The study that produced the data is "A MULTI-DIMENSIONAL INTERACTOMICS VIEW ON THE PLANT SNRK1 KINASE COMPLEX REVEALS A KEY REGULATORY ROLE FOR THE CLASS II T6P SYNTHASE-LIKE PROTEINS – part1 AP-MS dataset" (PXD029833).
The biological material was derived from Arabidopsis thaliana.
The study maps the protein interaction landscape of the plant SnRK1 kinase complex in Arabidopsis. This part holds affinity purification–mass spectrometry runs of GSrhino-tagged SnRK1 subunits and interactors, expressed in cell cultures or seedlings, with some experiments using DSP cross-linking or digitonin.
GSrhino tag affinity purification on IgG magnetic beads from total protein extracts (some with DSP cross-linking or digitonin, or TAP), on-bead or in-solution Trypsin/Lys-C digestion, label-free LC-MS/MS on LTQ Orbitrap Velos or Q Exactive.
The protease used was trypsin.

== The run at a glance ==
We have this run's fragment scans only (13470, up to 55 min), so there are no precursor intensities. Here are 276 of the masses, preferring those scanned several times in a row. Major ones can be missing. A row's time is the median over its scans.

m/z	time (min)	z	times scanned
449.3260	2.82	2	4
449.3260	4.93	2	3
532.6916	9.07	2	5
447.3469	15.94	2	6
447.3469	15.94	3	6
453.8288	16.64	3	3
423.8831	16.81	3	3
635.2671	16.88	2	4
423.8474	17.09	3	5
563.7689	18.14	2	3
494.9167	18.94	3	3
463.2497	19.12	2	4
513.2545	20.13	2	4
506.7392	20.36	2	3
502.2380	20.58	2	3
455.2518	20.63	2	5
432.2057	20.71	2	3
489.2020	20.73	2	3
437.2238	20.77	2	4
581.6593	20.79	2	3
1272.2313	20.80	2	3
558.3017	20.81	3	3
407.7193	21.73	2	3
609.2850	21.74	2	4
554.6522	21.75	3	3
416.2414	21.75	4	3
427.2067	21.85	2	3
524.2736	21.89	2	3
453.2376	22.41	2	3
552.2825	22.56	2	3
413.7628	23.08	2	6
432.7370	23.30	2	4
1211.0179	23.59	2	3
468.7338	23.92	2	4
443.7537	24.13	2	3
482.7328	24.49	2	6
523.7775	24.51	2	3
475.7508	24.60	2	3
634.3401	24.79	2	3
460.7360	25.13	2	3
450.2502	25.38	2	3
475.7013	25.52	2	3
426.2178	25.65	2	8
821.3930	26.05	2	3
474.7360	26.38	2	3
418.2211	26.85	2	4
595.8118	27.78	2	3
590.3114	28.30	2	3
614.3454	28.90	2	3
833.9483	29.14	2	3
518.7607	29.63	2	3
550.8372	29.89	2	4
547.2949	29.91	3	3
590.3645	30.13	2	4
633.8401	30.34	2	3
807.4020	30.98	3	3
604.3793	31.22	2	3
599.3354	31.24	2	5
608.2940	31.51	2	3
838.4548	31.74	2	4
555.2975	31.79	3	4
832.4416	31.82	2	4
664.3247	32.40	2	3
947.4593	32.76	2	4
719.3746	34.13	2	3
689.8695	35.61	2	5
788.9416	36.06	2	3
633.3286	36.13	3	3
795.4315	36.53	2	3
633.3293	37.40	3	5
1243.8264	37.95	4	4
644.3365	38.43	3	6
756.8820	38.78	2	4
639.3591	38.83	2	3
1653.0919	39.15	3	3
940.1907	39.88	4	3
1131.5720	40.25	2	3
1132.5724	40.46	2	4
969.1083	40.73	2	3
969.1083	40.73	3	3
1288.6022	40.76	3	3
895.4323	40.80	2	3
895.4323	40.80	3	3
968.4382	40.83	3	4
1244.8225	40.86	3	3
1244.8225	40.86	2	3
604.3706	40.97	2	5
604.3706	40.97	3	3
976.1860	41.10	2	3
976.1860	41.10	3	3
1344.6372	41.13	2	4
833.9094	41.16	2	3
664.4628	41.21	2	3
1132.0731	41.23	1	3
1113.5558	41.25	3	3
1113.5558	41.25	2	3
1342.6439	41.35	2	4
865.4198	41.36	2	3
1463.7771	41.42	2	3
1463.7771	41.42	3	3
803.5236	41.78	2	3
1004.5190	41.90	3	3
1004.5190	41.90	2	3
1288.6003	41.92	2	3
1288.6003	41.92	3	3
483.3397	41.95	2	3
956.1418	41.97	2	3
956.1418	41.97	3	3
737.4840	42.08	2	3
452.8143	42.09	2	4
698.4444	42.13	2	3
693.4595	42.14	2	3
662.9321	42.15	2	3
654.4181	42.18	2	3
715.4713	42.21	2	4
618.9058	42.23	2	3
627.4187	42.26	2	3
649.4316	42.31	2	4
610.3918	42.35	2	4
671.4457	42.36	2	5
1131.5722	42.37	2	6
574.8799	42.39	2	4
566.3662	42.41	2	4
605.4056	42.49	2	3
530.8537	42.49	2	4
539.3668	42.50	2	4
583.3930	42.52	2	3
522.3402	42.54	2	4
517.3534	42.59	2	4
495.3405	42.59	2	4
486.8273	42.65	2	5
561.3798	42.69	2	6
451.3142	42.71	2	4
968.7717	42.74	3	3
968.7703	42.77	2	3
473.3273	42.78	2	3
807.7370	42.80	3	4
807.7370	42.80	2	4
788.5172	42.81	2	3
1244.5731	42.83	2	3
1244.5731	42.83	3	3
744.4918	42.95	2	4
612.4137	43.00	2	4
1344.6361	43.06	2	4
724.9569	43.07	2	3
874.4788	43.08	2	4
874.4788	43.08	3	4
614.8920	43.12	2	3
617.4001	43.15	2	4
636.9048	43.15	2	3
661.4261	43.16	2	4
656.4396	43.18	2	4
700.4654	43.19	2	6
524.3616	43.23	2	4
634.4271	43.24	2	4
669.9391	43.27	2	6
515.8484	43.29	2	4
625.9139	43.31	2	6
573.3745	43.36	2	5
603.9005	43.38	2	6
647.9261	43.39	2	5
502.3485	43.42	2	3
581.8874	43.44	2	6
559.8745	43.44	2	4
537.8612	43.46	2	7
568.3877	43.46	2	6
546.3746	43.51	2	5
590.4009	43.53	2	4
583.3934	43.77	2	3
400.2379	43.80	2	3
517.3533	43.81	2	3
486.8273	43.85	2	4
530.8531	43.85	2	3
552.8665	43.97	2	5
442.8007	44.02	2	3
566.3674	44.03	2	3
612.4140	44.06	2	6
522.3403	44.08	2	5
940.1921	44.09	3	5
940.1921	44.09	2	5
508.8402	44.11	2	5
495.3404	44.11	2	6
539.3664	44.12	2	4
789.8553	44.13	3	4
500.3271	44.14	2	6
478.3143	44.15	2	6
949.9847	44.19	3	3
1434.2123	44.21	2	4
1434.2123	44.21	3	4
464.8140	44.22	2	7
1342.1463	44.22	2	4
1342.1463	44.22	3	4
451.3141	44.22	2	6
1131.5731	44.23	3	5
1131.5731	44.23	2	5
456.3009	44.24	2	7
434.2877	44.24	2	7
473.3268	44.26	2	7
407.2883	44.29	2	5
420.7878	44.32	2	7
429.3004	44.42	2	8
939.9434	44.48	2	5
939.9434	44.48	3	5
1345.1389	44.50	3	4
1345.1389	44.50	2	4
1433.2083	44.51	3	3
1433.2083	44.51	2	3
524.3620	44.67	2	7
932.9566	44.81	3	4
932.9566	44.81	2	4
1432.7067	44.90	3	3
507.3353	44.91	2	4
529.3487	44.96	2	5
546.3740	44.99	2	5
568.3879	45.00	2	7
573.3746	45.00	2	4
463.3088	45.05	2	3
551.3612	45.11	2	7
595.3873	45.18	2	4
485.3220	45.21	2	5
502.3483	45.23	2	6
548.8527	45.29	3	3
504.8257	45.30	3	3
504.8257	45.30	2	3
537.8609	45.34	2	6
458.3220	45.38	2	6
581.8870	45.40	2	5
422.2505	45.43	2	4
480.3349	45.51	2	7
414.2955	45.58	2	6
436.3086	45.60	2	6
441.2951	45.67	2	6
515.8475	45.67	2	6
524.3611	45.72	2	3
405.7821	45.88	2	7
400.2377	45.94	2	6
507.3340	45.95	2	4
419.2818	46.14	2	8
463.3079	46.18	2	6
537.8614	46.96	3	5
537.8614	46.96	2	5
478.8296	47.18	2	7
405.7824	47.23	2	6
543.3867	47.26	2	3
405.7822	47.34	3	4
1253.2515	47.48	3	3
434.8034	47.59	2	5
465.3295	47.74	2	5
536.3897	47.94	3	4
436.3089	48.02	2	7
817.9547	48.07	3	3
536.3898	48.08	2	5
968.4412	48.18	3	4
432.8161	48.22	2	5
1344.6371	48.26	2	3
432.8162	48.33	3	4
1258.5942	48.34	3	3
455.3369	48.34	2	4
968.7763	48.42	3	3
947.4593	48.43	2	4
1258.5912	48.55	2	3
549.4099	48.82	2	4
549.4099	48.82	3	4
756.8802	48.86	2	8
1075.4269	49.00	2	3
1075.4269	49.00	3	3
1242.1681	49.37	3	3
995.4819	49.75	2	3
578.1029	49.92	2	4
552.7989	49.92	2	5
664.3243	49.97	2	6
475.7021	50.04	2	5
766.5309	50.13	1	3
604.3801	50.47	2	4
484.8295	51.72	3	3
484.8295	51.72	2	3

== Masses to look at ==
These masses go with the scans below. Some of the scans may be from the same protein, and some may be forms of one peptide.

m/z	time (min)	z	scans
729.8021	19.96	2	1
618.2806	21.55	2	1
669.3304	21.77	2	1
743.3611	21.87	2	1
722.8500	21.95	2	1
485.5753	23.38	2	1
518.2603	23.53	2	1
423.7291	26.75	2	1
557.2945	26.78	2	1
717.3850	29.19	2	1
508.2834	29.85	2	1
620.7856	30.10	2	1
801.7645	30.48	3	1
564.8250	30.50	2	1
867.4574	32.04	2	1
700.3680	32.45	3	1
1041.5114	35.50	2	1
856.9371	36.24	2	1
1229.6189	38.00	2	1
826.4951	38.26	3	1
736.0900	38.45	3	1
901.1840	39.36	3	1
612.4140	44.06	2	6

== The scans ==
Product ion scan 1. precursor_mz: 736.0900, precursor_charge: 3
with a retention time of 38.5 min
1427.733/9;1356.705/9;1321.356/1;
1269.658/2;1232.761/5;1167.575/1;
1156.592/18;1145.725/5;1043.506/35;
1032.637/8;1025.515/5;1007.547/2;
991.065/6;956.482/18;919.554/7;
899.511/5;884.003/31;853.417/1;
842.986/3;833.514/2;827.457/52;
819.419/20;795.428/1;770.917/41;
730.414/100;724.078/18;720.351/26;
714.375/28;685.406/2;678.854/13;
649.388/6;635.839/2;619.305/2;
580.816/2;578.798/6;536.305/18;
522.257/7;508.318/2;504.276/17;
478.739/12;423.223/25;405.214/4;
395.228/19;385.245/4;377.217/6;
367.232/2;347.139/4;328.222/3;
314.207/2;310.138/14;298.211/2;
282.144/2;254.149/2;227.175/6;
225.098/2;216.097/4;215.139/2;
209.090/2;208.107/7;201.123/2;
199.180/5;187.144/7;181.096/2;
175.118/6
Ion assignments:
| m/z | ion |
|---|---|
| 175.118 | y1 +R |
| 504.276 | y4 +SLE |
| 619.305 | y5 +D |
| 720.351 | y6 +T |
| 819.419 | y7 +V |
| 956.482 | y8 +H |
| 478.739 | y8^2+ |
| 1043.506 | y9 +S |
| 522.257 | y9^2+ |
| 1156.592 | y10 +L |
| 578.798 | y10^2+ |
| 1269.658 | y11 +L |
| 1356.705 | y12 +S |
| 678.854 | y12^2+ |
| 1427.733 | y13 +A |
| 714.375 | y13^2+ |
| 770.917 | y14^2+ +L |
| 827.457 | y15^2+ +L |
| 884.003 | y16^2+ +L |
| 991.065 | y18^2+ +TL |
| 208.107 | b2-H2O |
| 209.090 | b2-NH3 |
| 310.138 | b3-NH3 |
| 423.223 | b4-NH3 |
| 536.305 | b5-NH3 |
| 649.388 | b6-NH3 |
| 833.514 | b8-NH3 |
| 919.554 | b9-H2O |
| 1032.637 | b10-H2O |
| 1145.725 | b11-H2O |
| 1232.761 | b12-H2O |
| 685.406 | b13-H2O^2+ |
| 842.986 | b16-H2O^2+ |
| 1007.547 | b19-H2O^2+ |
| 730.414 | prec-NH3^3+ |
| 187.144 | int TL-CO |
| 199.180 | int LL-CO |
| 201.123 | int SL |
| 215.139 | int TL |
| 225.098 | int SH |
| 227.175 | int LL |
| 298.211 | int LLA |
| 314.207 | int SLL |
| 328.222 | int TLL |
| 385.245 | int LLAS |
Leading candidate: QPTLLLLASLLSHVTDSLER
Chance of being right: 90%
Protein: Nuclear pore complex protein NUP205 (NUP205, F4KBW6)

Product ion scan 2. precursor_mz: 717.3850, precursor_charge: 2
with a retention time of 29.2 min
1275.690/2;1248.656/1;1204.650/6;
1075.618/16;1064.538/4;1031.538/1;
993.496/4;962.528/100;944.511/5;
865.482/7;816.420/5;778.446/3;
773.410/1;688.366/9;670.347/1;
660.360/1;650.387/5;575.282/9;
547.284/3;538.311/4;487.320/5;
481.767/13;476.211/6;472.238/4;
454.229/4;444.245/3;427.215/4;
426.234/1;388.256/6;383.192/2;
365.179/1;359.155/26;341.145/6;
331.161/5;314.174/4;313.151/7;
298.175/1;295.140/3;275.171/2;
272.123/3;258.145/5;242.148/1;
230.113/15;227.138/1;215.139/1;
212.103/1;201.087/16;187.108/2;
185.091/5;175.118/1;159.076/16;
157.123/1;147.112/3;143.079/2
Ion assignments:
| m/z | ion |
|---|---|
| 147.112 | y1 +K |
| 275.171 | y2 +Q |
| 388.256 | y3 +L |
| 487.320 | y4 +V |
| 650.387 | y5 +Y |
| 778.446 | y6 +Q |
| 865.482 | y7 +S |
| 962.528 | y8 +P |
| 481.767 | y8^2+ |
| 1075.618 | y9 +L |
| 538.311 | y9^2+ |
| 1204.650 | y10 +E |
| 1275.690 | y11 +A |
| 159.076 | b2 +SA |
| 230.113 | b3 +A |
| 359.155 | b4 +E |
| 472.238 | b5 +L |
| 258.145 | y2-NH3 |
| 944.511 | y8-H2O |
| 212.103 | b3-H2O |
| 341.145 | b4-H2O |
| 454.229 | b5-H2O |
| 331.161 | a4 |
| 444.245 | a5 |
| 185.091 | int PS |
| 201.087 | int AE |
| 242.148 | int LQ |
| 272.123 | int AAE |
| 295.140 | int PSQ-H2O |
| 298.175 | int LPS |
| 313.151 | int PSQ |
| 426.234 | int LPSQ |
| 427.215 | int ELPS |
| 476.211 | int PSQY |
| 575.282 | int PSQYV |
| 688.366 | int PSQYVL |
Leading candidate: SAAELPSQYVLQK
Chance of being right: 99%
Protein: Protein transport protein SEC24 B (SEC24B, Q9M291)

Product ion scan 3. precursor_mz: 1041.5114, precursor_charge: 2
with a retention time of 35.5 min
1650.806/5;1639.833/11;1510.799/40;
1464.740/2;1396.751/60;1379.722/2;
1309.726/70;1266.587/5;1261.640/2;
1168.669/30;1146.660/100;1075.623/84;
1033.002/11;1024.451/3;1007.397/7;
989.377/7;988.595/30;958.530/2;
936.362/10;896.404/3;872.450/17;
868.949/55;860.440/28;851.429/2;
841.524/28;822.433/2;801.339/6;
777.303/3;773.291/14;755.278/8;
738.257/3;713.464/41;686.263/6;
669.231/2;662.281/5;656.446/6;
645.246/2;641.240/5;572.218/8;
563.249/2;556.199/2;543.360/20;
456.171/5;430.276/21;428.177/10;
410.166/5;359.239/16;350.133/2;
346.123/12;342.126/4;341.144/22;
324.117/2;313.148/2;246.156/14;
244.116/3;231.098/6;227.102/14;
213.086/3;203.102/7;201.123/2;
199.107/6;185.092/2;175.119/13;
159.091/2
Ion assignments:
| m/z | ion |
|---|---|
| 175.119 | y1 +R |
| 246.156 | y2 +A |
| 359.239 | y3 +L |
| 430.276 | y4 +A |
| 543.360 | y5 +L |
| 656.446 | y6 +L |
| 713.464 | y7 +G |
| 841.524 | y8 +Q |
| 988.595 | y9 +F |
| 1075.623 | y10 +S |
| 1146.660 | y11 +A |
| 1309.726 | y12 +Y |
| 1396.751 | y13 +S |
| 1510.799 | y14 +N |
| 1639.833 | y15 +E |
| 868.949 | y16^2+ +P |
| 231.098 | b2 +TE |
| 346.123 | b3 +D |
| 572.218 | b5 +PE |
| 686.263 | b6 +N |
| 773.291 | b7 +S |
| 936.362 | b8 +Y |
| 1007.397 | b9 +A |
| 1379.722 | y13-NH3 |
| 860.440 | y16-NH3^2+ |
| 213.086 | b2-H2O |
| 669.231 | b6-NH3 |
| 755.278 | b7-H2O |
| 989.377 | b9-H2O |
| 203.102 | a2 |
| 1033.002 | prec-NH3^2+ |
| 199.107 | int PE-CO |
| 227.102 | int PE |
| 324.117 | int EDP-H2O |
| 341.144 | int PEN |
| 342.126 | int EDP |
| 428.177 | int PENS |
| 456.171 | int DPEN |
| 662.281 | int PENSYA |
Leading candidate: TEDPENSYASFQGLLALAR
Chance of being right: 99%
Protein: CAX-interacting protein 4 (CXIP4, Q84Y18)

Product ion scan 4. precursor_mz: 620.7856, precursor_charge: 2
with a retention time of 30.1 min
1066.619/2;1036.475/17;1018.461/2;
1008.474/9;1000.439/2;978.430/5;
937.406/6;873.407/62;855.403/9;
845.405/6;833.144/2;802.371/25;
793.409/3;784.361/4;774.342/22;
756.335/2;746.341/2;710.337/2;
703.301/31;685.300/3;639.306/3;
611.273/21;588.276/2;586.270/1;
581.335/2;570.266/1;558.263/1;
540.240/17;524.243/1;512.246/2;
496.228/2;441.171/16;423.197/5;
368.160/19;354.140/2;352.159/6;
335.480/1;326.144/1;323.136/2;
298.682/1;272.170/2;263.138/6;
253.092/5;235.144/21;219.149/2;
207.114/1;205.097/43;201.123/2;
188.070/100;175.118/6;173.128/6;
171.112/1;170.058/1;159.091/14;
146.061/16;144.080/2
Ion assignments: no ion series assigned
Leading candidate: no confident match

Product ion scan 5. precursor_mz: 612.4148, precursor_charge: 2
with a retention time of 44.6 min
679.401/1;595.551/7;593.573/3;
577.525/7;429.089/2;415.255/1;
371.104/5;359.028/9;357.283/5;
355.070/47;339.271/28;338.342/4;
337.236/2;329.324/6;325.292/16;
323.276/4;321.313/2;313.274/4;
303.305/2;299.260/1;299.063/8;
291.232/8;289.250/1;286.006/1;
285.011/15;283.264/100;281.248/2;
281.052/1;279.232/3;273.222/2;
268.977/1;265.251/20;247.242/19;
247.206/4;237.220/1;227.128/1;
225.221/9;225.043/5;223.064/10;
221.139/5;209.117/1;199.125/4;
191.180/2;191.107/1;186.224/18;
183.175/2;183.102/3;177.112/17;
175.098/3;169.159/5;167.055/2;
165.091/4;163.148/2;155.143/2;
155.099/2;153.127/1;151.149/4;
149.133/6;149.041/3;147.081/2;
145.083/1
Ion assignments: no ion series assigned
Leading candidate: unknown

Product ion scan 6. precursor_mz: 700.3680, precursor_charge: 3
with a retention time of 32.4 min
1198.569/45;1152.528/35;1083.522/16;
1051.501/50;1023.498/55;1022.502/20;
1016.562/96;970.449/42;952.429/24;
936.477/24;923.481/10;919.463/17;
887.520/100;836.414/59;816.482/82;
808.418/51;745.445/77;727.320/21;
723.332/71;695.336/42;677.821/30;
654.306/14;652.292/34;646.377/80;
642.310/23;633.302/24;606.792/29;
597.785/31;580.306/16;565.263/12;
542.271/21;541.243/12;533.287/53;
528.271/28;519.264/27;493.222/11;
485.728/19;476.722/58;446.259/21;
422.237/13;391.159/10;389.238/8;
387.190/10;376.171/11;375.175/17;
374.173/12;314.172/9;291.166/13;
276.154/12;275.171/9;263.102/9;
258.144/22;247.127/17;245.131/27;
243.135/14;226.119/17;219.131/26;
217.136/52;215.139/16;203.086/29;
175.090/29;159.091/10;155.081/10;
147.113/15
Ion assignments:
| m/z | ion |
|---|---|
| 147.113 | y1 +K |
| 276.154 | y2 +E |
| 389.238 | y3 +L |
| 446.259 | y4 +G |
| 533.287 | y5 +S |
| 646.377 | y6 +L |
| 745.445 | y7 +V |
| 816.482 | y8 +A |
| 887.520 | y9 +A |
| 1016.562 | y10 +E |
| 970.449 | b9 |
| 485.728 | b9^2+ |
| 1083.522 | b10 +I |
| 542.271 | b10^2+ |
| 606.792 | b11^2+ +E |
| 642.310 | b12^2+ +A |
| 677.821 | b13^2+ +A |
| 258.144 | y2-H2O |
| 727.320 | b6-H2O |
| 952.429 | b9-H2O |
| 476.722 | b9-H2O^2+ |
| 597.785 | b11-H2O^2+ |
| 633.302 | b12-H2O^2+ |
| 155.081 | int PG |
| 215.139 | int IE-CO |
| 226.119 | int PGA |
| 243.135 | int IE |
| 314.172 | int AIE |
| 387.190 | int SGLE |
Leading candidate: EDKEKDPGAIEAAVLSGLEK
Chance of being right: 99%
Protein: CAX-interacting protein 4 (CXIP4, Q84Y18)

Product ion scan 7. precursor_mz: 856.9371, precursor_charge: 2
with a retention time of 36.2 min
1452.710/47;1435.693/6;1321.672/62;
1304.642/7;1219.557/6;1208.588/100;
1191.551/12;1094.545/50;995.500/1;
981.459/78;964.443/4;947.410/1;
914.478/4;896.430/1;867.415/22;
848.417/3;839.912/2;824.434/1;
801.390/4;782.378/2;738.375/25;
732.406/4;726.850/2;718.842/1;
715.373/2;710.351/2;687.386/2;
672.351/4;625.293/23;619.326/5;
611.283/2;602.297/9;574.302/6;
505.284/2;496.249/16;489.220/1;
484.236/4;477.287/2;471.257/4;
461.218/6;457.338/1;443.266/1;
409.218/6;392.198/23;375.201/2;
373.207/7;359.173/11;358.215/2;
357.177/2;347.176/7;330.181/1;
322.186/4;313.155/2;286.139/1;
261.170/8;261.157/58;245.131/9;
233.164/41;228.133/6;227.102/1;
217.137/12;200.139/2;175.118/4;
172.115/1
Ion assignments:
| m/z | ion |
|---|---|
| 175.118 | y1 +R |
| 322.186 | y2 +F |
| 409.218 | y3 +S |
| 496.249 | y4 +S |
| 625.293 | y5 +E |
| 738.375 | y6 +I |
| 867.415 | y7 +E |
| 981.459 | y8 +N |
| 1094.545 | y9 +L |
| 1208.588 | y10 +N |
| 1321.672 | y11 +L |
| 1452.710 | y12 +M |
| 261.157 | b2 +FL |
| 392.198 | b3 +M |
| 505.284 | b4 +L |
| 619.326 | b5 +N |
| 732.406 | b6 +L |
| 1304.642 | b11 |
| 1191.551 | y10-NH3 |
| 1435.693 | y12-NH3 |
| 602.297 | b5-NH3 |
| 233.164 | a2 |
| 477.287 | a4 |
| 848.417 | prec-NH3^2+ |
| 200.139 | int LN-CO |
| 217.137 | int LM-CO |
| 228.133 | int LN |
| 245.131 | int LM |
| 357.177 | int LNE |
| 358.215 | int LML |
| 359.173 | int MLN |
Leading candidate: FLMLNLNEIESSFR
Chance of being right: 99%
Protein: Putative ATP-dependent RNA helicase (At2g28600, Q8RWX0)
Likely interfering peptide: VNPWNVDAVADAMDSALEVAEPEK, 3+, precursor 857.41. Ions: y3 373.207, y6 672.351, y7 801.390, y8 914.478

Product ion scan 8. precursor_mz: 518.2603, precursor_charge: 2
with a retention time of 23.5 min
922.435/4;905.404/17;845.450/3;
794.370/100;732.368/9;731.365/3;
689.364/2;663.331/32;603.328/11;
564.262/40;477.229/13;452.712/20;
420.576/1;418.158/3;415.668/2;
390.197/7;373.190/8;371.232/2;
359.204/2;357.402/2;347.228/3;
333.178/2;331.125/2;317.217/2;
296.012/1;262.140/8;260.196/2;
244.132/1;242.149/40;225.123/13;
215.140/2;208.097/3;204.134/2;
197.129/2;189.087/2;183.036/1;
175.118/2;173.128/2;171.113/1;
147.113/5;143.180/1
Ion assignments:
| m/z | ion |
|---|---|
| 147.113 | y1 +K |
| 262.140 | y2 +D |
| 333.178 | y3 +A |
| 390.197 | y4 +G |
| 477.229 | y5 +S |
| 564.262 | y6 +S |
| 663.331 | y7 +V |
| 794.370 | y8 +M |
| 922.435 | y9 +Q |
| 242.149 | b2 +LQ |
| 373.190 | b3 +M |
| 244.132 | y2-H2O |
| 905.404 | y9-NH3 |
| 452.712 | y9-H2O^2+ |
| 225.123 | b2-NH3 |
| 331.125 | int SGAD |
Leading candidate: LQMVSSGADK
Chance of being right: 99%
Protein: Cleavage and polyadenylation specificity factor subunit 1 (CPSF160, Q9FGR0)

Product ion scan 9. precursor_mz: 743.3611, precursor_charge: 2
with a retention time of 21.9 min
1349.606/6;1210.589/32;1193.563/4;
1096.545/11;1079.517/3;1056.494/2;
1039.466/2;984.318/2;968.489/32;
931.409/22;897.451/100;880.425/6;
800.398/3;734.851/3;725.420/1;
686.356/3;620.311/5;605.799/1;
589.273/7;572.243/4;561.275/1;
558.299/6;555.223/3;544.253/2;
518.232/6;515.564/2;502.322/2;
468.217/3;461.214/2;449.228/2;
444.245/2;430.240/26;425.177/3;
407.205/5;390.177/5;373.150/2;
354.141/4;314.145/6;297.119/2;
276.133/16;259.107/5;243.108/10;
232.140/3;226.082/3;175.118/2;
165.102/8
Ion assignments:
| m/z | ion |
|---|---|
| 175.118 | y1 +R |
| 232.140 | y2 +G |
| 430.240 | y4 +PT |
| 558.299 | y5 +Q |
| 686.356 | y6 +Q |
| 800.398 | y7 +N |
| 897.451 | y8 +P |
| 449.228 | y8^2+ |
| 968.489 | y9 +A |
| 1096.545 | y10 +Q |
| 1210.589 | y11 +N |
| 605.799 | y11^2+ |
| 276.133 | b2 +FQ |
| 390.177 | b3 +N |
| 518.232 | b4 +Q |
| 589.273 | b5 +A |
| 880.425 | y8-NH3 |
| 1079.517 | y10-NH3 |
| 1193.563 | y11-NH3 |
| 259.107 | b2-NH3 |
| 373.150 | b3-NH3 |
| 572.243 | b5-NH3 |
| 1039.466 | b9-NH3 |
| 561.275 | a5 |
| 734.851 | prec-NH3^2+ |
| 243.108 | int QN |
| 314.145 | int NQA |
| 468.217 | int PNQQ |
Leading candidate: FQNQAPNQQPTGR
Chance of being right: 99%
Protein: Translation initiation factor IF3-1, mitochondrial (IF3-1, Q6NLP2)

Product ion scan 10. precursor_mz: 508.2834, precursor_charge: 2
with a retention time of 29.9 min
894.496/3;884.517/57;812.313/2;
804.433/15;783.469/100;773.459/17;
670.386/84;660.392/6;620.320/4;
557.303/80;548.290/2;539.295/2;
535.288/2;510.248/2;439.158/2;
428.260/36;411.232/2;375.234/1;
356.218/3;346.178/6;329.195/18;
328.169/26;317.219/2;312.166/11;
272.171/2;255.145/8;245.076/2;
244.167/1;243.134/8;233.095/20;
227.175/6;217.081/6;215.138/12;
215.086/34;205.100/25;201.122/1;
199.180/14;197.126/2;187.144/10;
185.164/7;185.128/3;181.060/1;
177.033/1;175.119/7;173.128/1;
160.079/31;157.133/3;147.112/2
Ion assignments:
| m/z | ion |
|---|---|
| 175.119 | y1 +R |
| 272.171 | y2 +P |
| 329.195 | y3 +G |
| 428.260 | y4 +V |
| 557.303 | y5 +E |
| 670.386 | y6 +I |
| 783.469 | y7 +L |
| 884.517 | y8 +T |
| 233.095 | b2 +MT |
| 346.178 | b3 +L |
| 255.145 | y2-NH3 |
| 312.166 | y3-NH3 |
| 411.232 | y4-NH3 |
| 539.295 | y5-H2O |
| 215.086 | b2-H2O |
| 328.169 | b3-H2O |
| 205.100 | a2 |
| 187.144 | int TL-CO |
| 197.126 | int TL-H2O |
| 199.180 | int LI-CO |
| 215.138 | int TL |
| 227.175 | int LI |
| 243.134 | int IE |
| 356.218 | int LIE |
Leading candidate: MTLIEVGPR
Chance of being right: 99%
Protein: Ribosome biogenesis protein BRX1 homolog 1 (BRIX1-1, Q9LE16) (or a close relative)

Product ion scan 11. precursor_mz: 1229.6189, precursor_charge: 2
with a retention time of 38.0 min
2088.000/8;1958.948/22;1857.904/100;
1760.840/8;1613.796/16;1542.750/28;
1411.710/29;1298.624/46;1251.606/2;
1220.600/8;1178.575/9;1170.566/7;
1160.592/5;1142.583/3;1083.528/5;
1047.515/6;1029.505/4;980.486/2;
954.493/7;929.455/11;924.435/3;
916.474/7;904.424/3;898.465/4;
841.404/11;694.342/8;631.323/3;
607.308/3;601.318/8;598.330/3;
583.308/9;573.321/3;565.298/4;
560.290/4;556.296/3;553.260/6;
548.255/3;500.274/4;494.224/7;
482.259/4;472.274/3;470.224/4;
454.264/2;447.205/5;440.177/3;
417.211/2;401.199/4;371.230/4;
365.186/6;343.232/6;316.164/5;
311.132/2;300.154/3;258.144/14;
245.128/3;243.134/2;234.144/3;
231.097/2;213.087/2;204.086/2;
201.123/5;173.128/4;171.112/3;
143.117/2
Ion assignments:
| m/z | ion |
|---|---|
| 234.144 | y2 +SK |
| 365.186 | y3 +M |
| 494.224 | y4 +E |
| 607.308 | y5 +L |
| 694.342 | y6 +S |
| 841.404 | y7 +F |
| 954.493 | y8 +I |
| 1083.528 | y9 +E |
| 1170.566 | y10 +S |
| 1298.624 | y12 +AG |
| 1411.710 | y13 +I |
| 1542.750 | y14 +M |
| 1613.796 | y15 +A |
| 1760.840 | y16 +F |
| 1857.904 | y17 +P |
| 929.455 | y17^2+ |
| 1958.948 | y18 +T |
| 2088.000 | y19 +E |
| 201.123 | b2 +SL |
| 258.144 | b3 +G |
| 371.230 | b4 +L |
| 500.274 | b5 +E |
| 601.318 | b6 +T |
| 916.474 | b9 +PFA |
| 1047.515 | b10 +M |
| 1160.592 | b11 +I |
| 482.259 | b5-H2O |
| 583.308 | b6-H2O |
| 898.465 | b9-H2O |
| 1029.505 | b10-H2O |
| 1142.583 | b11-H2O |
| 173.128 | a2 |
| 343.232 | a4 |
| 472.274 | a5 |
| 573.321 | a6 |
| 1220.600 | prec-H2O^2+ |
| 143.117 | int LG-CO |
| 171.112 | int LG |
| 213.087 | int ET-H2O |
| 231.097 | int ET |
| 243.134 | int LE |
| 245.128 | int PF |
| 300.154 | int GLE |
| 316.164 | int PFA |
| 401.199 | int GLET |
| 417.211 | int TPFA |
| 447.205 | int PFAM |
| 560.290 | int PFAMI |
| 631.323 | int PFAMIA |
Leading candidate: SLGLETPFAMIAGSEIFSLEMSK
Chance of being right: 99%
Protein: RuvB-like helicase (AN1_LOCUS27104, A0A654GEZ2)

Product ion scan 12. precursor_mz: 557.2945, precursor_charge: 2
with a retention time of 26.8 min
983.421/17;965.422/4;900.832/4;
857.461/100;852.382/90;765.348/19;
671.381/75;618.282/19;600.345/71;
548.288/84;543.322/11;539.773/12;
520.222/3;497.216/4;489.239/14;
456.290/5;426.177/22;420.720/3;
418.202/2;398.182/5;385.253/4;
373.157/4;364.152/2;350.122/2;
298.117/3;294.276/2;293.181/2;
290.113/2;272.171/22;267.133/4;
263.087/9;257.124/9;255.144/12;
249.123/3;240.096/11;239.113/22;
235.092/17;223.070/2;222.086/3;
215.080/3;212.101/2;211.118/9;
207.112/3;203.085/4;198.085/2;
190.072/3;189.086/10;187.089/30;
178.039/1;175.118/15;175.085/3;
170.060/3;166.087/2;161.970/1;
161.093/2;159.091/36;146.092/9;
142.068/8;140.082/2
Ion assignments:
| m/z | ion |
|---|---|
| 175.118 | y1 +R |
| 272.171 | y2 +P |
| 385.253 | y3 +I |
| 456.290 | y4 +A |
| 543.322 | y5 +S |
| 600.345 | y6 +G |
| 671.381 | y7 +A |
| 857.461 | y8 +W |
| 257.124 | b2 +QQ |
| 255.144 | y2-NH3 |
| 420.720 | y8-NH3^2+ |
| 239.113 | b2-H2O |
| 240.096 | b2-NH3 |
| 426.177 | b3-NH3 |
| 497.216 | b4-NH3 |
| 548.288 | prec-H2O^2+ |
| 159.091 | imm W |
Leading candidate: QQWAGSAIPR
Chance of being right: 99%
Protein: Flowering time control protein FCA (C24_LOCUS18204, A0A5S9XUY3)
Likely interfering peptide: MMSFEAQDR, 2+, precursor 557.74. Ions: b2 263.087, b3 350.122, y3 418.202, y4 489.239, y5 618.282, y6 765.348, y7 852.382, y8 983.421

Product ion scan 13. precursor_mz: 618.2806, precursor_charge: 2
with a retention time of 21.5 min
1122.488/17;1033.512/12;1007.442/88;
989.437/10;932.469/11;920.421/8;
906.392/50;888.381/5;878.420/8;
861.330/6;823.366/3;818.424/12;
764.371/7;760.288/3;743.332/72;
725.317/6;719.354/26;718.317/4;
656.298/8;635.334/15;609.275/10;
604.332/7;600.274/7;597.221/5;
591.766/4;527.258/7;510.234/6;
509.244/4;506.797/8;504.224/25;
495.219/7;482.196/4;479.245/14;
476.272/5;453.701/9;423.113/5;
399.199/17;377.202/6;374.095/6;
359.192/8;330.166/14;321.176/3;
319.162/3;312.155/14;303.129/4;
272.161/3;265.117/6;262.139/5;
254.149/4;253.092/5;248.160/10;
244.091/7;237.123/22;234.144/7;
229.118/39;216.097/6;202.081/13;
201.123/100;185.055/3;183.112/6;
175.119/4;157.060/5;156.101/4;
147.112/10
Ion assignments:
| m/z | ion |
|---|---|
| 147.112 | y1 +K |
| 262.139 | y2 +D |
| 399.199 | y3 +H |
| 527.258 | y4 +Q |
| 656.298 | y5 +E |
| 743.332 | y6 +S |
| 906.392 | y7 +Y |
| 453.701 | y7^2+ |
| 1007.442 | y8 +T |
| 504.224 | y8^2+ |
| 229.118 | b2 +DI |
| 330.166 | b3 +T |
| 509.244 | y4-H2O |
| 510.234 | y4-NH3 |
| 725.317 | y6-H2O |
| 888.381 | y7-H2O |
| 989.437 | y8-H2O |
| 495.219 | y8-H2O^2+ |
| 312.155 | b3-H2O |
| 201.123 | a2 |
| 609.275 | prec-H2O^2+ |
| 237.123 | int TY-CO |
| 253.092 | int HD |
| 265.117 | int TY |
| 482.196 | int SEQH |
Leading candidate: DITYSEQHDK
Chance of being right: 99%
Protein: Putative ATP-dependent RNA helicase (At2g28600, Q8RWX0)

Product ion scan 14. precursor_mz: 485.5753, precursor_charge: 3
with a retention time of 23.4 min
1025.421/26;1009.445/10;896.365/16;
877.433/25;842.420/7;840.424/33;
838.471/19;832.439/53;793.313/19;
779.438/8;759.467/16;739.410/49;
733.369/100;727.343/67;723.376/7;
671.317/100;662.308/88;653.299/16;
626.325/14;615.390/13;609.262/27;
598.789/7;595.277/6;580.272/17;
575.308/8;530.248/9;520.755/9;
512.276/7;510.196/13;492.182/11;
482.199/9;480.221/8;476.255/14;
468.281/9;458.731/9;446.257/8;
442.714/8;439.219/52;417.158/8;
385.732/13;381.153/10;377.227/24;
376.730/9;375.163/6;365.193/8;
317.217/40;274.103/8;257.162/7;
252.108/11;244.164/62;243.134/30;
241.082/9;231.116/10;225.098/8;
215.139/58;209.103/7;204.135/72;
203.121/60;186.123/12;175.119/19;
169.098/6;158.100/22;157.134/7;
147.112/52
Ion assignments:
| m/z | ion |
|---|---|
| 147.112 | y1 +K |
| 204.135 | y2 +G |
| 317.217 | y3 +I |
| 446.257 | y4 +E |
| 575.308 | y5 +E |
| 733.369 | y7 +SA |
| 832.439 | y8 +V |
| 671.317 | y12^2+ |
| 243.134 | b2 +IE |
| 1009.445 | b9 |
| 186.123 | y2-H2O |
| 662.308 | y12-H2O^2+ |
| 215.139 | a2 |
| 252.108 | int NH |
| 381.153 | int ENH |
| 417.158 | int SAEE |
| 480.221 | int ENHV |
| 510.196 | int EENH |
Leading candidate: IEENHVSAEEIGK
Chance of being right: 99%
Protein: Cyclin-H1-1 (CYCH1-1, Q8W5S1)

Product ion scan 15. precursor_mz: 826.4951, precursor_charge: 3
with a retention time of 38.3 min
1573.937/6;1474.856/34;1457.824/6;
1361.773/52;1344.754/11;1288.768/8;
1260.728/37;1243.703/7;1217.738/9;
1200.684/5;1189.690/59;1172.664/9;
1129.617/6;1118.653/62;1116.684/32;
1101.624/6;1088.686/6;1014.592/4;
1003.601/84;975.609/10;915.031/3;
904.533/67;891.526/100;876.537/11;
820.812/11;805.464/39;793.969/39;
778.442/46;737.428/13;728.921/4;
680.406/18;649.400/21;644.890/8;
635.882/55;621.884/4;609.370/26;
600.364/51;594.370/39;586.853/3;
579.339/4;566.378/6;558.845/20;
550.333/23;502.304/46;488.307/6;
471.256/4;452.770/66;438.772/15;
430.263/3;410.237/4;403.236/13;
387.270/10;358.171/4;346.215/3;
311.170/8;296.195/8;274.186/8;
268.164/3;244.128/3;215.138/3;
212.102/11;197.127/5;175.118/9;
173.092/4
Ion assignments:
| m/z | ion |
|---|---|
| 175.118 | y1 +R |
| 274.186 | y2 +V |
| 387.270 | y3 +I |
| 550.333 | y4 +Y |
| 649.400 | y5 +V |
| 778.442 | y6 +E |
| 891.526 | y7 +L |
| 1118.653 | y9 +NI |
| 1189.690 | y10 +A |
| 1260.728 | y11 +A |
| 1361.773 | y12 +T |
| 1474.856 | y13 +I |
| 1573.937 | y14 +V |
| 594.370 | b6 |
| 346.215 | b7^2+ +P |
| 805.464 | b8 +N |
| 403.236 | b8^2+ |
| 904.533 | b9 +V |
| 452.770 | b9^2+ |
| 1003.601 | b10 +V |
| 502.304 | b10^2+ |
| 1116.684 | b11 +I |
| 558.845 | b11^2+ |
| 1217.738 | b12 +T |
| 609.370 | b12^2+ |
| 1288.768 | b13 +A |
| 644.890 | b13^2+ |
| 680.406 | b14^2+ +A |
| 737.428 | b15^2+ +N |
| 793.969 | b16^2+ +I |
| 915.031 | b18^2+ +LE |
| 1101.624 | y9-NH3 |
| 1172.664 | y10-NH3 |
| 1243.703 | y11-NH3 |
| 1344.754 | y12-NH3 |
| 1457.824 | y13-NH3 |
| 600.364 | b12-H2O^2+ |
| 635.882 | b13-H2O^2+ |
| 728.921 | b15-NH3^2+ |
| 566.378 | a6 |
| 876.537 | a9 |
| 975.609 | a10 |
| 1088.686 | a11 |
| 820.812 | prec-NH3^3+ |
| 173.092 | int TA |
| 197.127 | int IT-H2O |
| 212.102 | int PN |
| 215.138 | int IT |
| 244.128 | int TAA |
| 268.164 | int IGP |
| 311.170 | int PNV |
| 358.171 | int TAAN |
| 410.237 | int PNVV |
Leading candidate: RGIGPLPNVVITAANILEVYIVR
Chance of being right: 99%
Protein: Cleavage and polyadenylation specificity factor subunit 1 (CPSF160, Q9FGR0)

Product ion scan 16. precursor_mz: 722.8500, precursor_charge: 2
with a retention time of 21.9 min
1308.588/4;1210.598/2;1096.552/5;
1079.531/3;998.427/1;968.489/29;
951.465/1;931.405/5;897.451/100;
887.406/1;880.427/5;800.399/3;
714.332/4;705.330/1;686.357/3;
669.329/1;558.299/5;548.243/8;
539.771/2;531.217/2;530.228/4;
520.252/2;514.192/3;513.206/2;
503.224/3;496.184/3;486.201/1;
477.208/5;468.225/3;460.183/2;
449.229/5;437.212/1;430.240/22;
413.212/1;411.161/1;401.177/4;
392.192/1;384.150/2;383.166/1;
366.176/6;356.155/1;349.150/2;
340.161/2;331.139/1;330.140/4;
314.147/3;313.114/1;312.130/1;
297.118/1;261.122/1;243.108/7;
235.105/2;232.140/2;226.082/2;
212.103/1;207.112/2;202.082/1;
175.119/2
Ion assignments:
| m/z | ion |
|---|---|
| 175.119 | y1 +R |
| 232.140 | y2 +G |
| 430.240 | y4 +PT |
| 558.299 | y5 +Q |
| 686.357 | y6 +Q |
| 800.399 | y7 +N |
| 897.451 | y8 +P |
| 449.229 | y8^2+ |
| 968.489 | y9 +A |
| 1096.552 | y10 +Q |
| 1210.598 | y11 +N |
| 235.105 | b2 +FS |
| 349.150 | b3 +N |
| 477.208 | b4 +Q |
| 548.243 | b5 +A |
| 887.406 | b8 +PNQ |
| 413.212 | y4-NH3 |
| 669.329 | y6-NH3 |
| 392.192 | y7-NH3^2+ |
| 880.427 | y8-NH3 |
| 951.465 | y9-NH3 |
| 539.771 | y10-H2O^2+ |
| 331.139 | b3-H2O |
| 460.183 | b4-NH3 |
| 531.217 | b5-NH3 |
| 998.427 | b9-NH3 |
| 207.112 | a2 |
| 520.252 | a5 |
| 714.332 | prec-NH3^2+ |
| 202.082 | int SN |
| 212.103 | int PN |
| 243.108 | int NQ |
| 312.130 | int SNQ-H2O |
| 314.147 | int NQA |
| 330.140 | int SNQ |
| 340.161 | int PNQ |
| 401.177 | int SNQA |
Leading candidate: FSNQAPNQQPTGR
Chance of being right: 99%
Protein: Translation initiation factor IF3-1, mitochondrial (IF3-1, Q6NLP2)

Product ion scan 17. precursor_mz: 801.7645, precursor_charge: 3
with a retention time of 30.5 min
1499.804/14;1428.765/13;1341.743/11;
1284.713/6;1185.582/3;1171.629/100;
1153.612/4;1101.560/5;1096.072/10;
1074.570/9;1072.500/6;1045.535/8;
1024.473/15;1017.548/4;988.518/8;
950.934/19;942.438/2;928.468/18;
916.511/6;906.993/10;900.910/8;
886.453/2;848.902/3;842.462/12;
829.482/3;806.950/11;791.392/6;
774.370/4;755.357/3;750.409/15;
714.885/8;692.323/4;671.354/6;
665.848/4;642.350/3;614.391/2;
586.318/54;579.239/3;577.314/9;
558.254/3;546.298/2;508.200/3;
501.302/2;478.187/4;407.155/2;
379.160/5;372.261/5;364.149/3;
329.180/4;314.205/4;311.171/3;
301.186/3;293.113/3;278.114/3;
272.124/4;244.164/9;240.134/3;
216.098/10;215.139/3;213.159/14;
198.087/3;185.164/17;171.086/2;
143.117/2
Ion assignments:
| m/z | ion |
|---|---|
| 244.164 | y2 +PK |
| 372.261 | y3 +K |
| 501.302 | y4 +E |
| 614.391 | y5 +I |
| 829.482 | y7 +SQ |
| 916.511 | y8 +S |
| 1017.548 | y9 +T |
| 1074.570 | y10 +G |
| 1171.629 | y11 +P |
| 586.318 | y11^2+ |
| 1284.713 | y12 +L |
| 1341.743 | y13 +G |
| 1428.765 | y14 +S |
| 714.885 | y14^2+ |
| 1499.804 | y15 +A |
| 750.409 | y15^2+ |
| 806.950 | y16^2+ +I |
| 842.462 | y17^2+ +A |
| 906.993 | y18^2+ +E |
| 988.518 | y19^2+ +Y |
| 1045.535 | y20^2+ +N |
| 1096.072 | y21^2+ +T |
| 213.159 | b2 +VL |
| 314.205 | b3 +T |
| 791.392 | b7 |
| 1153.612 | y11-H2O |
| 577.314 | y11-H2O^2+ |
| 774.370 | b7-NH3 |
| 886.453 | b8-H2O |
| 1101.560 | b11-H2O |
| 185.164 | a2 |
| 198.087 | int TN-H2O |
| 215.139 | int LT |
| 216.098 | int TN |
| 278.114 | int NY |
| 293.113 | int YE |
| 311.171 | int LTN-H2O |
| 329.180 | int LTN |
| 364.149 | int YEA |
| 379.160 | int TNY |
| 407.155 | int NYE |
| 508.200 | int TNYE |
| 558.254 | int PGTSSQ |
Leading candidate: VLTNYEAIASGLPGTSSQIEKPK
Chance of being right: 99%
Protein: TOM1-like protein 9 (TOL9, Q8L860)

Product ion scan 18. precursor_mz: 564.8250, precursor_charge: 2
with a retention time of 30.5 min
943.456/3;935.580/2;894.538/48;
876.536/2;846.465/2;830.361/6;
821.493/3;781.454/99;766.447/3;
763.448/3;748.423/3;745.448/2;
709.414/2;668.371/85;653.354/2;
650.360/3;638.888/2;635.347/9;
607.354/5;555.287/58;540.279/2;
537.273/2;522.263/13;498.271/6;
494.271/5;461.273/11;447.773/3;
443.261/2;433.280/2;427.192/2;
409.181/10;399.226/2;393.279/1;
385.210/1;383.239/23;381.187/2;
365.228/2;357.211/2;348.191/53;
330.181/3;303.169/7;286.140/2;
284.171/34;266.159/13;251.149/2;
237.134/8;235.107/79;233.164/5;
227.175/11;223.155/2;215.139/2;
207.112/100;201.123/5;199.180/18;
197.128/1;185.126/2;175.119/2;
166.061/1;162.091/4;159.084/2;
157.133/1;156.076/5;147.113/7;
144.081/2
Ion assignments:
| m/z | ion |
|---|---|
| 147.113 | y1 +K |
| 284.171 | y2 +H |
| 383.239 | y3 +V |
| 498.271 | y4 +D |
| 555.287 | y5 +G |
| 668.371 | y6 +L |
| 781.454 | y7 +L |
| 894.538 | y8 +I |
| 447.773 | y8^2+ |
| 235.107 | b2 +SF |
| 348.191 | b3 +I |
| 461.273 | b4 +L |
| 266.159 | y2-H2O |
| 365.228 | y3-H2O |
| 537.273 | y5-H2O |
| 650.360 | y6-H2O |
| 763.448 | y7-H2O |
| 876.536 | y8-H2O |
| 330.181 | b3-H2O |
| 443.261 | b4-H2O |
| 207.112 | a2 |
| 433.280 | a4 |
| 199.180 | int IL-CO |
| 227.175 | int IL |
| 237.134 | int VH |
| 286.140 | int LGD |
| 385.210 | int LGDV |
| 399.226 | int LLGD |
| 409.181 | int GDVH |
Leading candidate: SFILLGDVHK
Chance of being right: 99%
Protein: Cleavage and polyadenylation specificity factor subunit 1 (CPSF160, Q9FGR0)

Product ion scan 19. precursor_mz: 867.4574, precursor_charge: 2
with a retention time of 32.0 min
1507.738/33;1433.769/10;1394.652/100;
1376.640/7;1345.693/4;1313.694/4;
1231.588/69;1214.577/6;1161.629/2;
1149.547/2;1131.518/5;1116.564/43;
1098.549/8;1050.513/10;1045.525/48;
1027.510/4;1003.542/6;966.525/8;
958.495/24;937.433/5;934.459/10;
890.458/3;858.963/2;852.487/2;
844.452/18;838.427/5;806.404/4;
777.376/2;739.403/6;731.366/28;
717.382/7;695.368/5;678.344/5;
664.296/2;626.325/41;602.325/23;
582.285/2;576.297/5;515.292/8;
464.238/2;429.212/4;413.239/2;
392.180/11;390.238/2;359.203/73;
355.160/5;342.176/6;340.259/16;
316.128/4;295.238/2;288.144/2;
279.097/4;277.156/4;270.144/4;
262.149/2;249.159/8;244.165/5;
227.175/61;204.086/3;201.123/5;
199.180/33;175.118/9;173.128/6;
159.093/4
Ion assignments: no ion series assigned
Leading candidate: unassigned

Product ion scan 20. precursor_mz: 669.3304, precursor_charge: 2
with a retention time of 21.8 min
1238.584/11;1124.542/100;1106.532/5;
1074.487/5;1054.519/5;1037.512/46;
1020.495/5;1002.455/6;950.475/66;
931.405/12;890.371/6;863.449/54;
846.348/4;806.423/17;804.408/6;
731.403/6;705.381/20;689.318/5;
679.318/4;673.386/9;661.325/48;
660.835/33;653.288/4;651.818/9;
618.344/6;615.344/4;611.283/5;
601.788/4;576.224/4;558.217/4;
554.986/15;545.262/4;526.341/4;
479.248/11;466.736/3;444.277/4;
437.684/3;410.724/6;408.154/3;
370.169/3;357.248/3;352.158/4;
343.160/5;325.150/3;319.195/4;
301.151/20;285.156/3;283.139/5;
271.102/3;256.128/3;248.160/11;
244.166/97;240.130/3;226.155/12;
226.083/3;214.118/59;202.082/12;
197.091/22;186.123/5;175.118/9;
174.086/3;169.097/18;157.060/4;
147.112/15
Ion assignments:
| m/z | ion |
|---|---|
| 147.112 | y1 +K |
| 244.166 | y2 +P |
| 357.248 | y3 +I |
| 444.277 | y4 +S |
| 618.344 | y6 +SS |
| 705.381 | y7 +S |
| 806.423 | y8 +T |
| 863.449 | y9 +G |
| 950.475 | y10 +S |
| 1037.512 | y11 +S |
| 1124.542 | y12 +S |
| 1238.584 | y13 +N |
| 214.118 | b2 +VN |
| 301.151 | b3 +S |
| 226.155 | y2-H2O |
| 466.736 | y10-H2O^2+ |
| 1106.532 | y12-H2O |
| 611.283 | y13-NH3^2+ |
| 197.091 | b2-NH3 |
| 283.139 | b3-H2O |
| 370.169 | b4-H2O |
| 186.123 | a2 |
| 174.086 | int NS-CO |
| 202.082 | int NS |
Leading candidate: VNSSSGTSSSSIPK
Chance of being right: 99%
Protein: bZIP transcription factor 30 (BZIP30, Q9SIG8)
Likely interfering peptide: QGVADHANNLATK, 2+, precursor 669.84. Ions: y2 248.160, b3 285.156, y3 319.195, b7 679.318, y7 731.403, y10 1054.519

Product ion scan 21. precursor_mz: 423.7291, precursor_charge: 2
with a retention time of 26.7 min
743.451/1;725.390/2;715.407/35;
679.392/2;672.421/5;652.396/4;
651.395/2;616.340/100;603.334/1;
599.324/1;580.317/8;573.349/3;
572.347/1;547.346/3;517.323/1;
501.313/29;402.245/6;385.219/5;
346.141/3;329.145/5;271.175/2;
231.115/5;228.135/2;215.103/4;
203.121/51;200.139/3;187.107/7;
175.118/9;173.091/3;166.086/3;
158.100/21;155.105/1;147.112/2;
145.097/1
Ion assignments:
| m/z | ion |
|---|---|
| 175.118 | y1 +R |
| 402.245 | y3 +NL |
| 501.313 | y4 +V |
| 616.340 | y5 +D |
| 715.407 | y6 +V |
| 231.115 | b2 +MV |
| 346.141 | b3 +D |
| 271.175 | y2-NH3 |
| 385.219 | y3-NH3 |
| 203.121 | a2 |
| 187.107 | int VD-CO |
| 200.139 | int NL-CO |
| 215.103 | int VD |
| 228.135 | int NL |
| 329.145 | int DVN |
Leading candidate: MVDVNLR
Chance of being right: 99%
Protein: Pentatricopeptide repeat-containing protein At1g10270 (GRP23, Q9SY69)

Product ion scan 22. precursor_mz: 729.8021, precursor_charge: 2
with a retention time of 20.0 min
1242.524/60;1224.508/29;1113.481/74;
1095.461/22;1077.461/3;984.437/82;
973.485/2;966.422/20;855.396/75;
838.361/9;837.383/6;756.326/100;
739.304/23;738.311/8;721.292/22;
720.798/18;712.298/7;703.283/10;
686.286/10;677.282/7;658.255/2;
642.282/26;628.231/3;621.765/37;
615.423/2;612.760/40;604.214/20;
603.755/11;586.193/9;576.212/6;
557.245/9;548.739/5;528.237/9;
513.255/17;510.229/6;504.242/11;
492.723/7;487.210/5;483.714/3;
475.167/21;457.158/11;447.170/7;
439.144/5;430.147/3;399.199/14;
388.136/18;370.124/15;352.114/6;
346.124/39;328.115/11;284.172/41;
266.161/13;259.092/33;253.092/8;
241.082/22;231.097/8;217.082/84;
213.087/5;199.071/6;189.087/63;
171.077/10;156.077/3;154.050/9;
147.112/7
Ion assignments:
| m/z | ion |
|---|---|
| 147.112 | y1 +K |
| 284.172 | y2 +H |
| 399.199 | y3 +D |
| 528.237 | y4 +E |
| 642.282 | y5 +N |
| 756.326 | y6 +N |
| 855.396 | y7 +V |
| 984.437 | y8 +E |
| 492.723 | y8^2+ |
| 1113.481 | y9 +E |
| 557.245 | y9^2+ |
| 1242.524 | y10 +E |
| 621.765 | y10^2+ |
| 686.286 | y11^2+ +E |
| 217.082 | b2 +SE |
| 346.124 | b3 +E |
| 475.167 | b4 +E |
| 604.214 | b5 +E |
| 703.283 | b6 +V |
| 266.161 | y2-H2O |
| 510.229 | y4-H2O |
| 738.311 | y6-H2O |
| 739.304 | y6-NH3 |
| 837.383 | y7-H2O |
| 966.422 | y8-H2O |
| 483.714 | y8-H2O^2+ |
| 1095.461 | y9-H2O |
| 1224.508 | y10-H2O |
| 612.760 | y10-H2O^2+ |
| 677.282 | y11-H2O^2+ |
| 199.071 | b2-H2O |
| 328.115 | b3-H2O |
| 457.158 | b4-H2O |
| 189.087 | a2 |
| 447.170 | a4 |
| 576.212 | a5 |
| 720.798 | prec-H2O^2+ |
| 721.292 | prec-NH3^2+ |
| 231.097 | int EE-CO |
| 241.082 | int EE-H2O |
| 253.092 | int DH |
| 259.092 | int EE |
| 370.124 | int EEE-H2O |
| 388.136 | int EEE |
Leading candidate: SEEEEVNNEDHK
Chance of being right: 99%
Protein: Leucine-rich repeat (LRR) family protein (At5g22320, A0A5S9Y680)

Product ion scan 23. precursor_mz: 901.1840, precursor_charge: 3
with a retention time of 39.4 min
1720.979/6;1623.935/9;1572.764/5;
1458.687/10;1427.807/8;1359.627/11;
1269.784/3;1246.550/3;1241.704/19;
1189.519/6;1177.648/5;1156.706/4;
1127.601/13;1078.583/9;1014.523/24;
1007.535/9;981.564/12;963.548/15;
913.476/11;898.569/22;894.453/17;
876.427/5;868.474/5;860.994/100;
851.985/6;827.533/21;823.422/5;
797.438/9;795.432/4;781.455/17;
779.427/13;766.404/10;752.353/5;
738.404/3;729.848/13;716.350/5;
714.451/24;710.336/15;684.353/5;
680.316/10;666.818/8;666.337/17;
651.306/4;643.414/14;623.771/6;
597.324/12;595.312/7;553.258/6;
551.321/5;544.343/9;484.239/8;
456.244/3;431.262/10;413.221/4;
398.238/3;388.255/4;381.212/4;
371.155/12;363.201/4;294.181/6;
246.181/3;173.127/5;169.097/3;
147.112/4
Ion assignments:
| m/z | ion |
|---|---|
| 147.112 | y1 +K |
| 246.181 | y2 +V |
| 431.262 | y4 +NA |
| 544.343 | y5 +I |
| 643.414 | y6 +V |
| 714.451 | y7 +A |
| 827.533 | y8 +L |
| 898.569 | y9 +A |
| 1241.704 | y12 +DDL |
| 1427.807 | y14 +SV |
| 1623.935 | y16 +PV |
| 1720.979 | y17 +P |
| 860.994 | y17^2+ |
| 456.244 | b5 |
| 684.353 | b7 +DL |
| 797.438 | b8 +I |
| 981.564 | b10 +LA |
| 851.985 | y17-H2O^2+ |
| 553.258 | b6-H2O |
| 779.427 | b8-H2O |
| 963.548 | b10-H2O |
| 173.127 | a2 |
| 169.097 | int PA |
| 294.181 | int PPV |
| 371.155 | int PASD |
| 381.212 | int PPVS |
| 398.238 | int AVIN |
| 484.239 | int PASDL |
| 595.312 | int PPVSVD |
| 597.324 | int PASDLI |
Leading candidate: SLPASDLILAPPVSVDDLALAVINAVK
Chance of being right: 98%
Protein: NAD(P)-binding domain-containing protein (C24_LOCUS3180, A0A5S9WKU3)

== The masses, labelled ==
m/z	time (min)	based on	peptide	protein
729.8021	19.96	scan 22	SEEEEVNNEDHK	Leucine-rich repeat (LRR) family protein (A0A5S9Y680)
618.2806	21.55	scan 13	DITYSEQHDK	Putative ATP-dependent RNA helicase (Q8RWX0)
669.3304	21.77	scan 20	VNSSSGTSSSSIPK	BZIP30
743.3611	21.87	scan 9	FQNQAPNQQPTGR	IF3-1
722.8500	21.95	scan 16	FSNQAPNQQPTGR	IF3-1
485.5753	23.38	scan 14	IEENHVSAEEIGK	CYCH1-1
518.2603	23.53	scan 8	LQMVSSGADK	CPSF160
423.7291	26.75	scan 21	MVDVNLR	GRP23
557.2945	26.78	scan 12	QQWAGSAIPR	Flowering time control protein FCA (A0A5S9XUY3)
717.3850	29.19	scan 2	SAAELPSQYVLQK	SEC24B
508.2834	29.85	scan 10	MTLIEVGPR	BRIX1-1 (or a close relative)
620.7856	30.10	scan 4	not assigned	-
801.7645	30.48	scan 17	VLTNYEAIASGLPGTSSQIEKPK	TOL9
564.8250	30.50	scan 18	SFILLGDVHK	CPSF160
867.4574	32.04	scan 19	not assigned	-
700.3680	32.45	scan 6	EDKEKDPGAIEAAVLSGLEK	CXIP4
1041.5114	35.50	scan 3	TEDPENSYASFQGLLALAR	CXIP4
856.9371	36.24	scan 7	FLMLNLNEIESSFR	Putative ATP-dependent RNA helicase (Q8RWX0)
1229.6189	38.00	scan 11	SLGLETPFAMIAGSEIFSLEMSK	RuvB-like helicase (A0A654GEZ2)
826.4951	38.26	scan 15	RGIGPLPNVVITAANILEVYIVR	CPSF160
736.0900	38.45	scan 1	QPTLLLLASLLSHVTDSLER	NUP205
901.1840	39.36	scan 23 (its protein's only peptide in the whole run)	SLPASDLILAPPVSVDDLALAVINAVK	NAD(P)-binding domain-containing protein (A0A5S9WKU3) (rests on one peptide)
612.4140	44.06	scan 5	likely a PEG-type polymer or detergent, in a series 44.026 Da apart in neutral mass	-

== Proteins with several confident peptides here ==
- Scans 3 and 6: 2 peptides of CAX-interacting protein 4 (CXIP4, Q84Y18). These scans cover residues 52-70 and 104-123 of its 332 residues.
- Scans 7 and 13: 2 peptides of Putative ATP-dependent RNA helicase (At2g28600, Q8RWX0). These scans cover residues 129-142 and 144-153 of its 522 residues.
- Scans 8, 15 and 18: 3 peptides of Cleavage and polyadenylation specificity factor subunit 1 (CPSF160, Q9FGR0). These scans cover residues 52-74, 1226-1235 and 1320-1329 of its 1442 residues.
- Scans 9 and 16: 2 peptides of Translation initiation factor IF3-1, mitochondrial (IF3-1, Q6NLP2). These scans cover residues 351-363 and 458-470 of its 520 residues.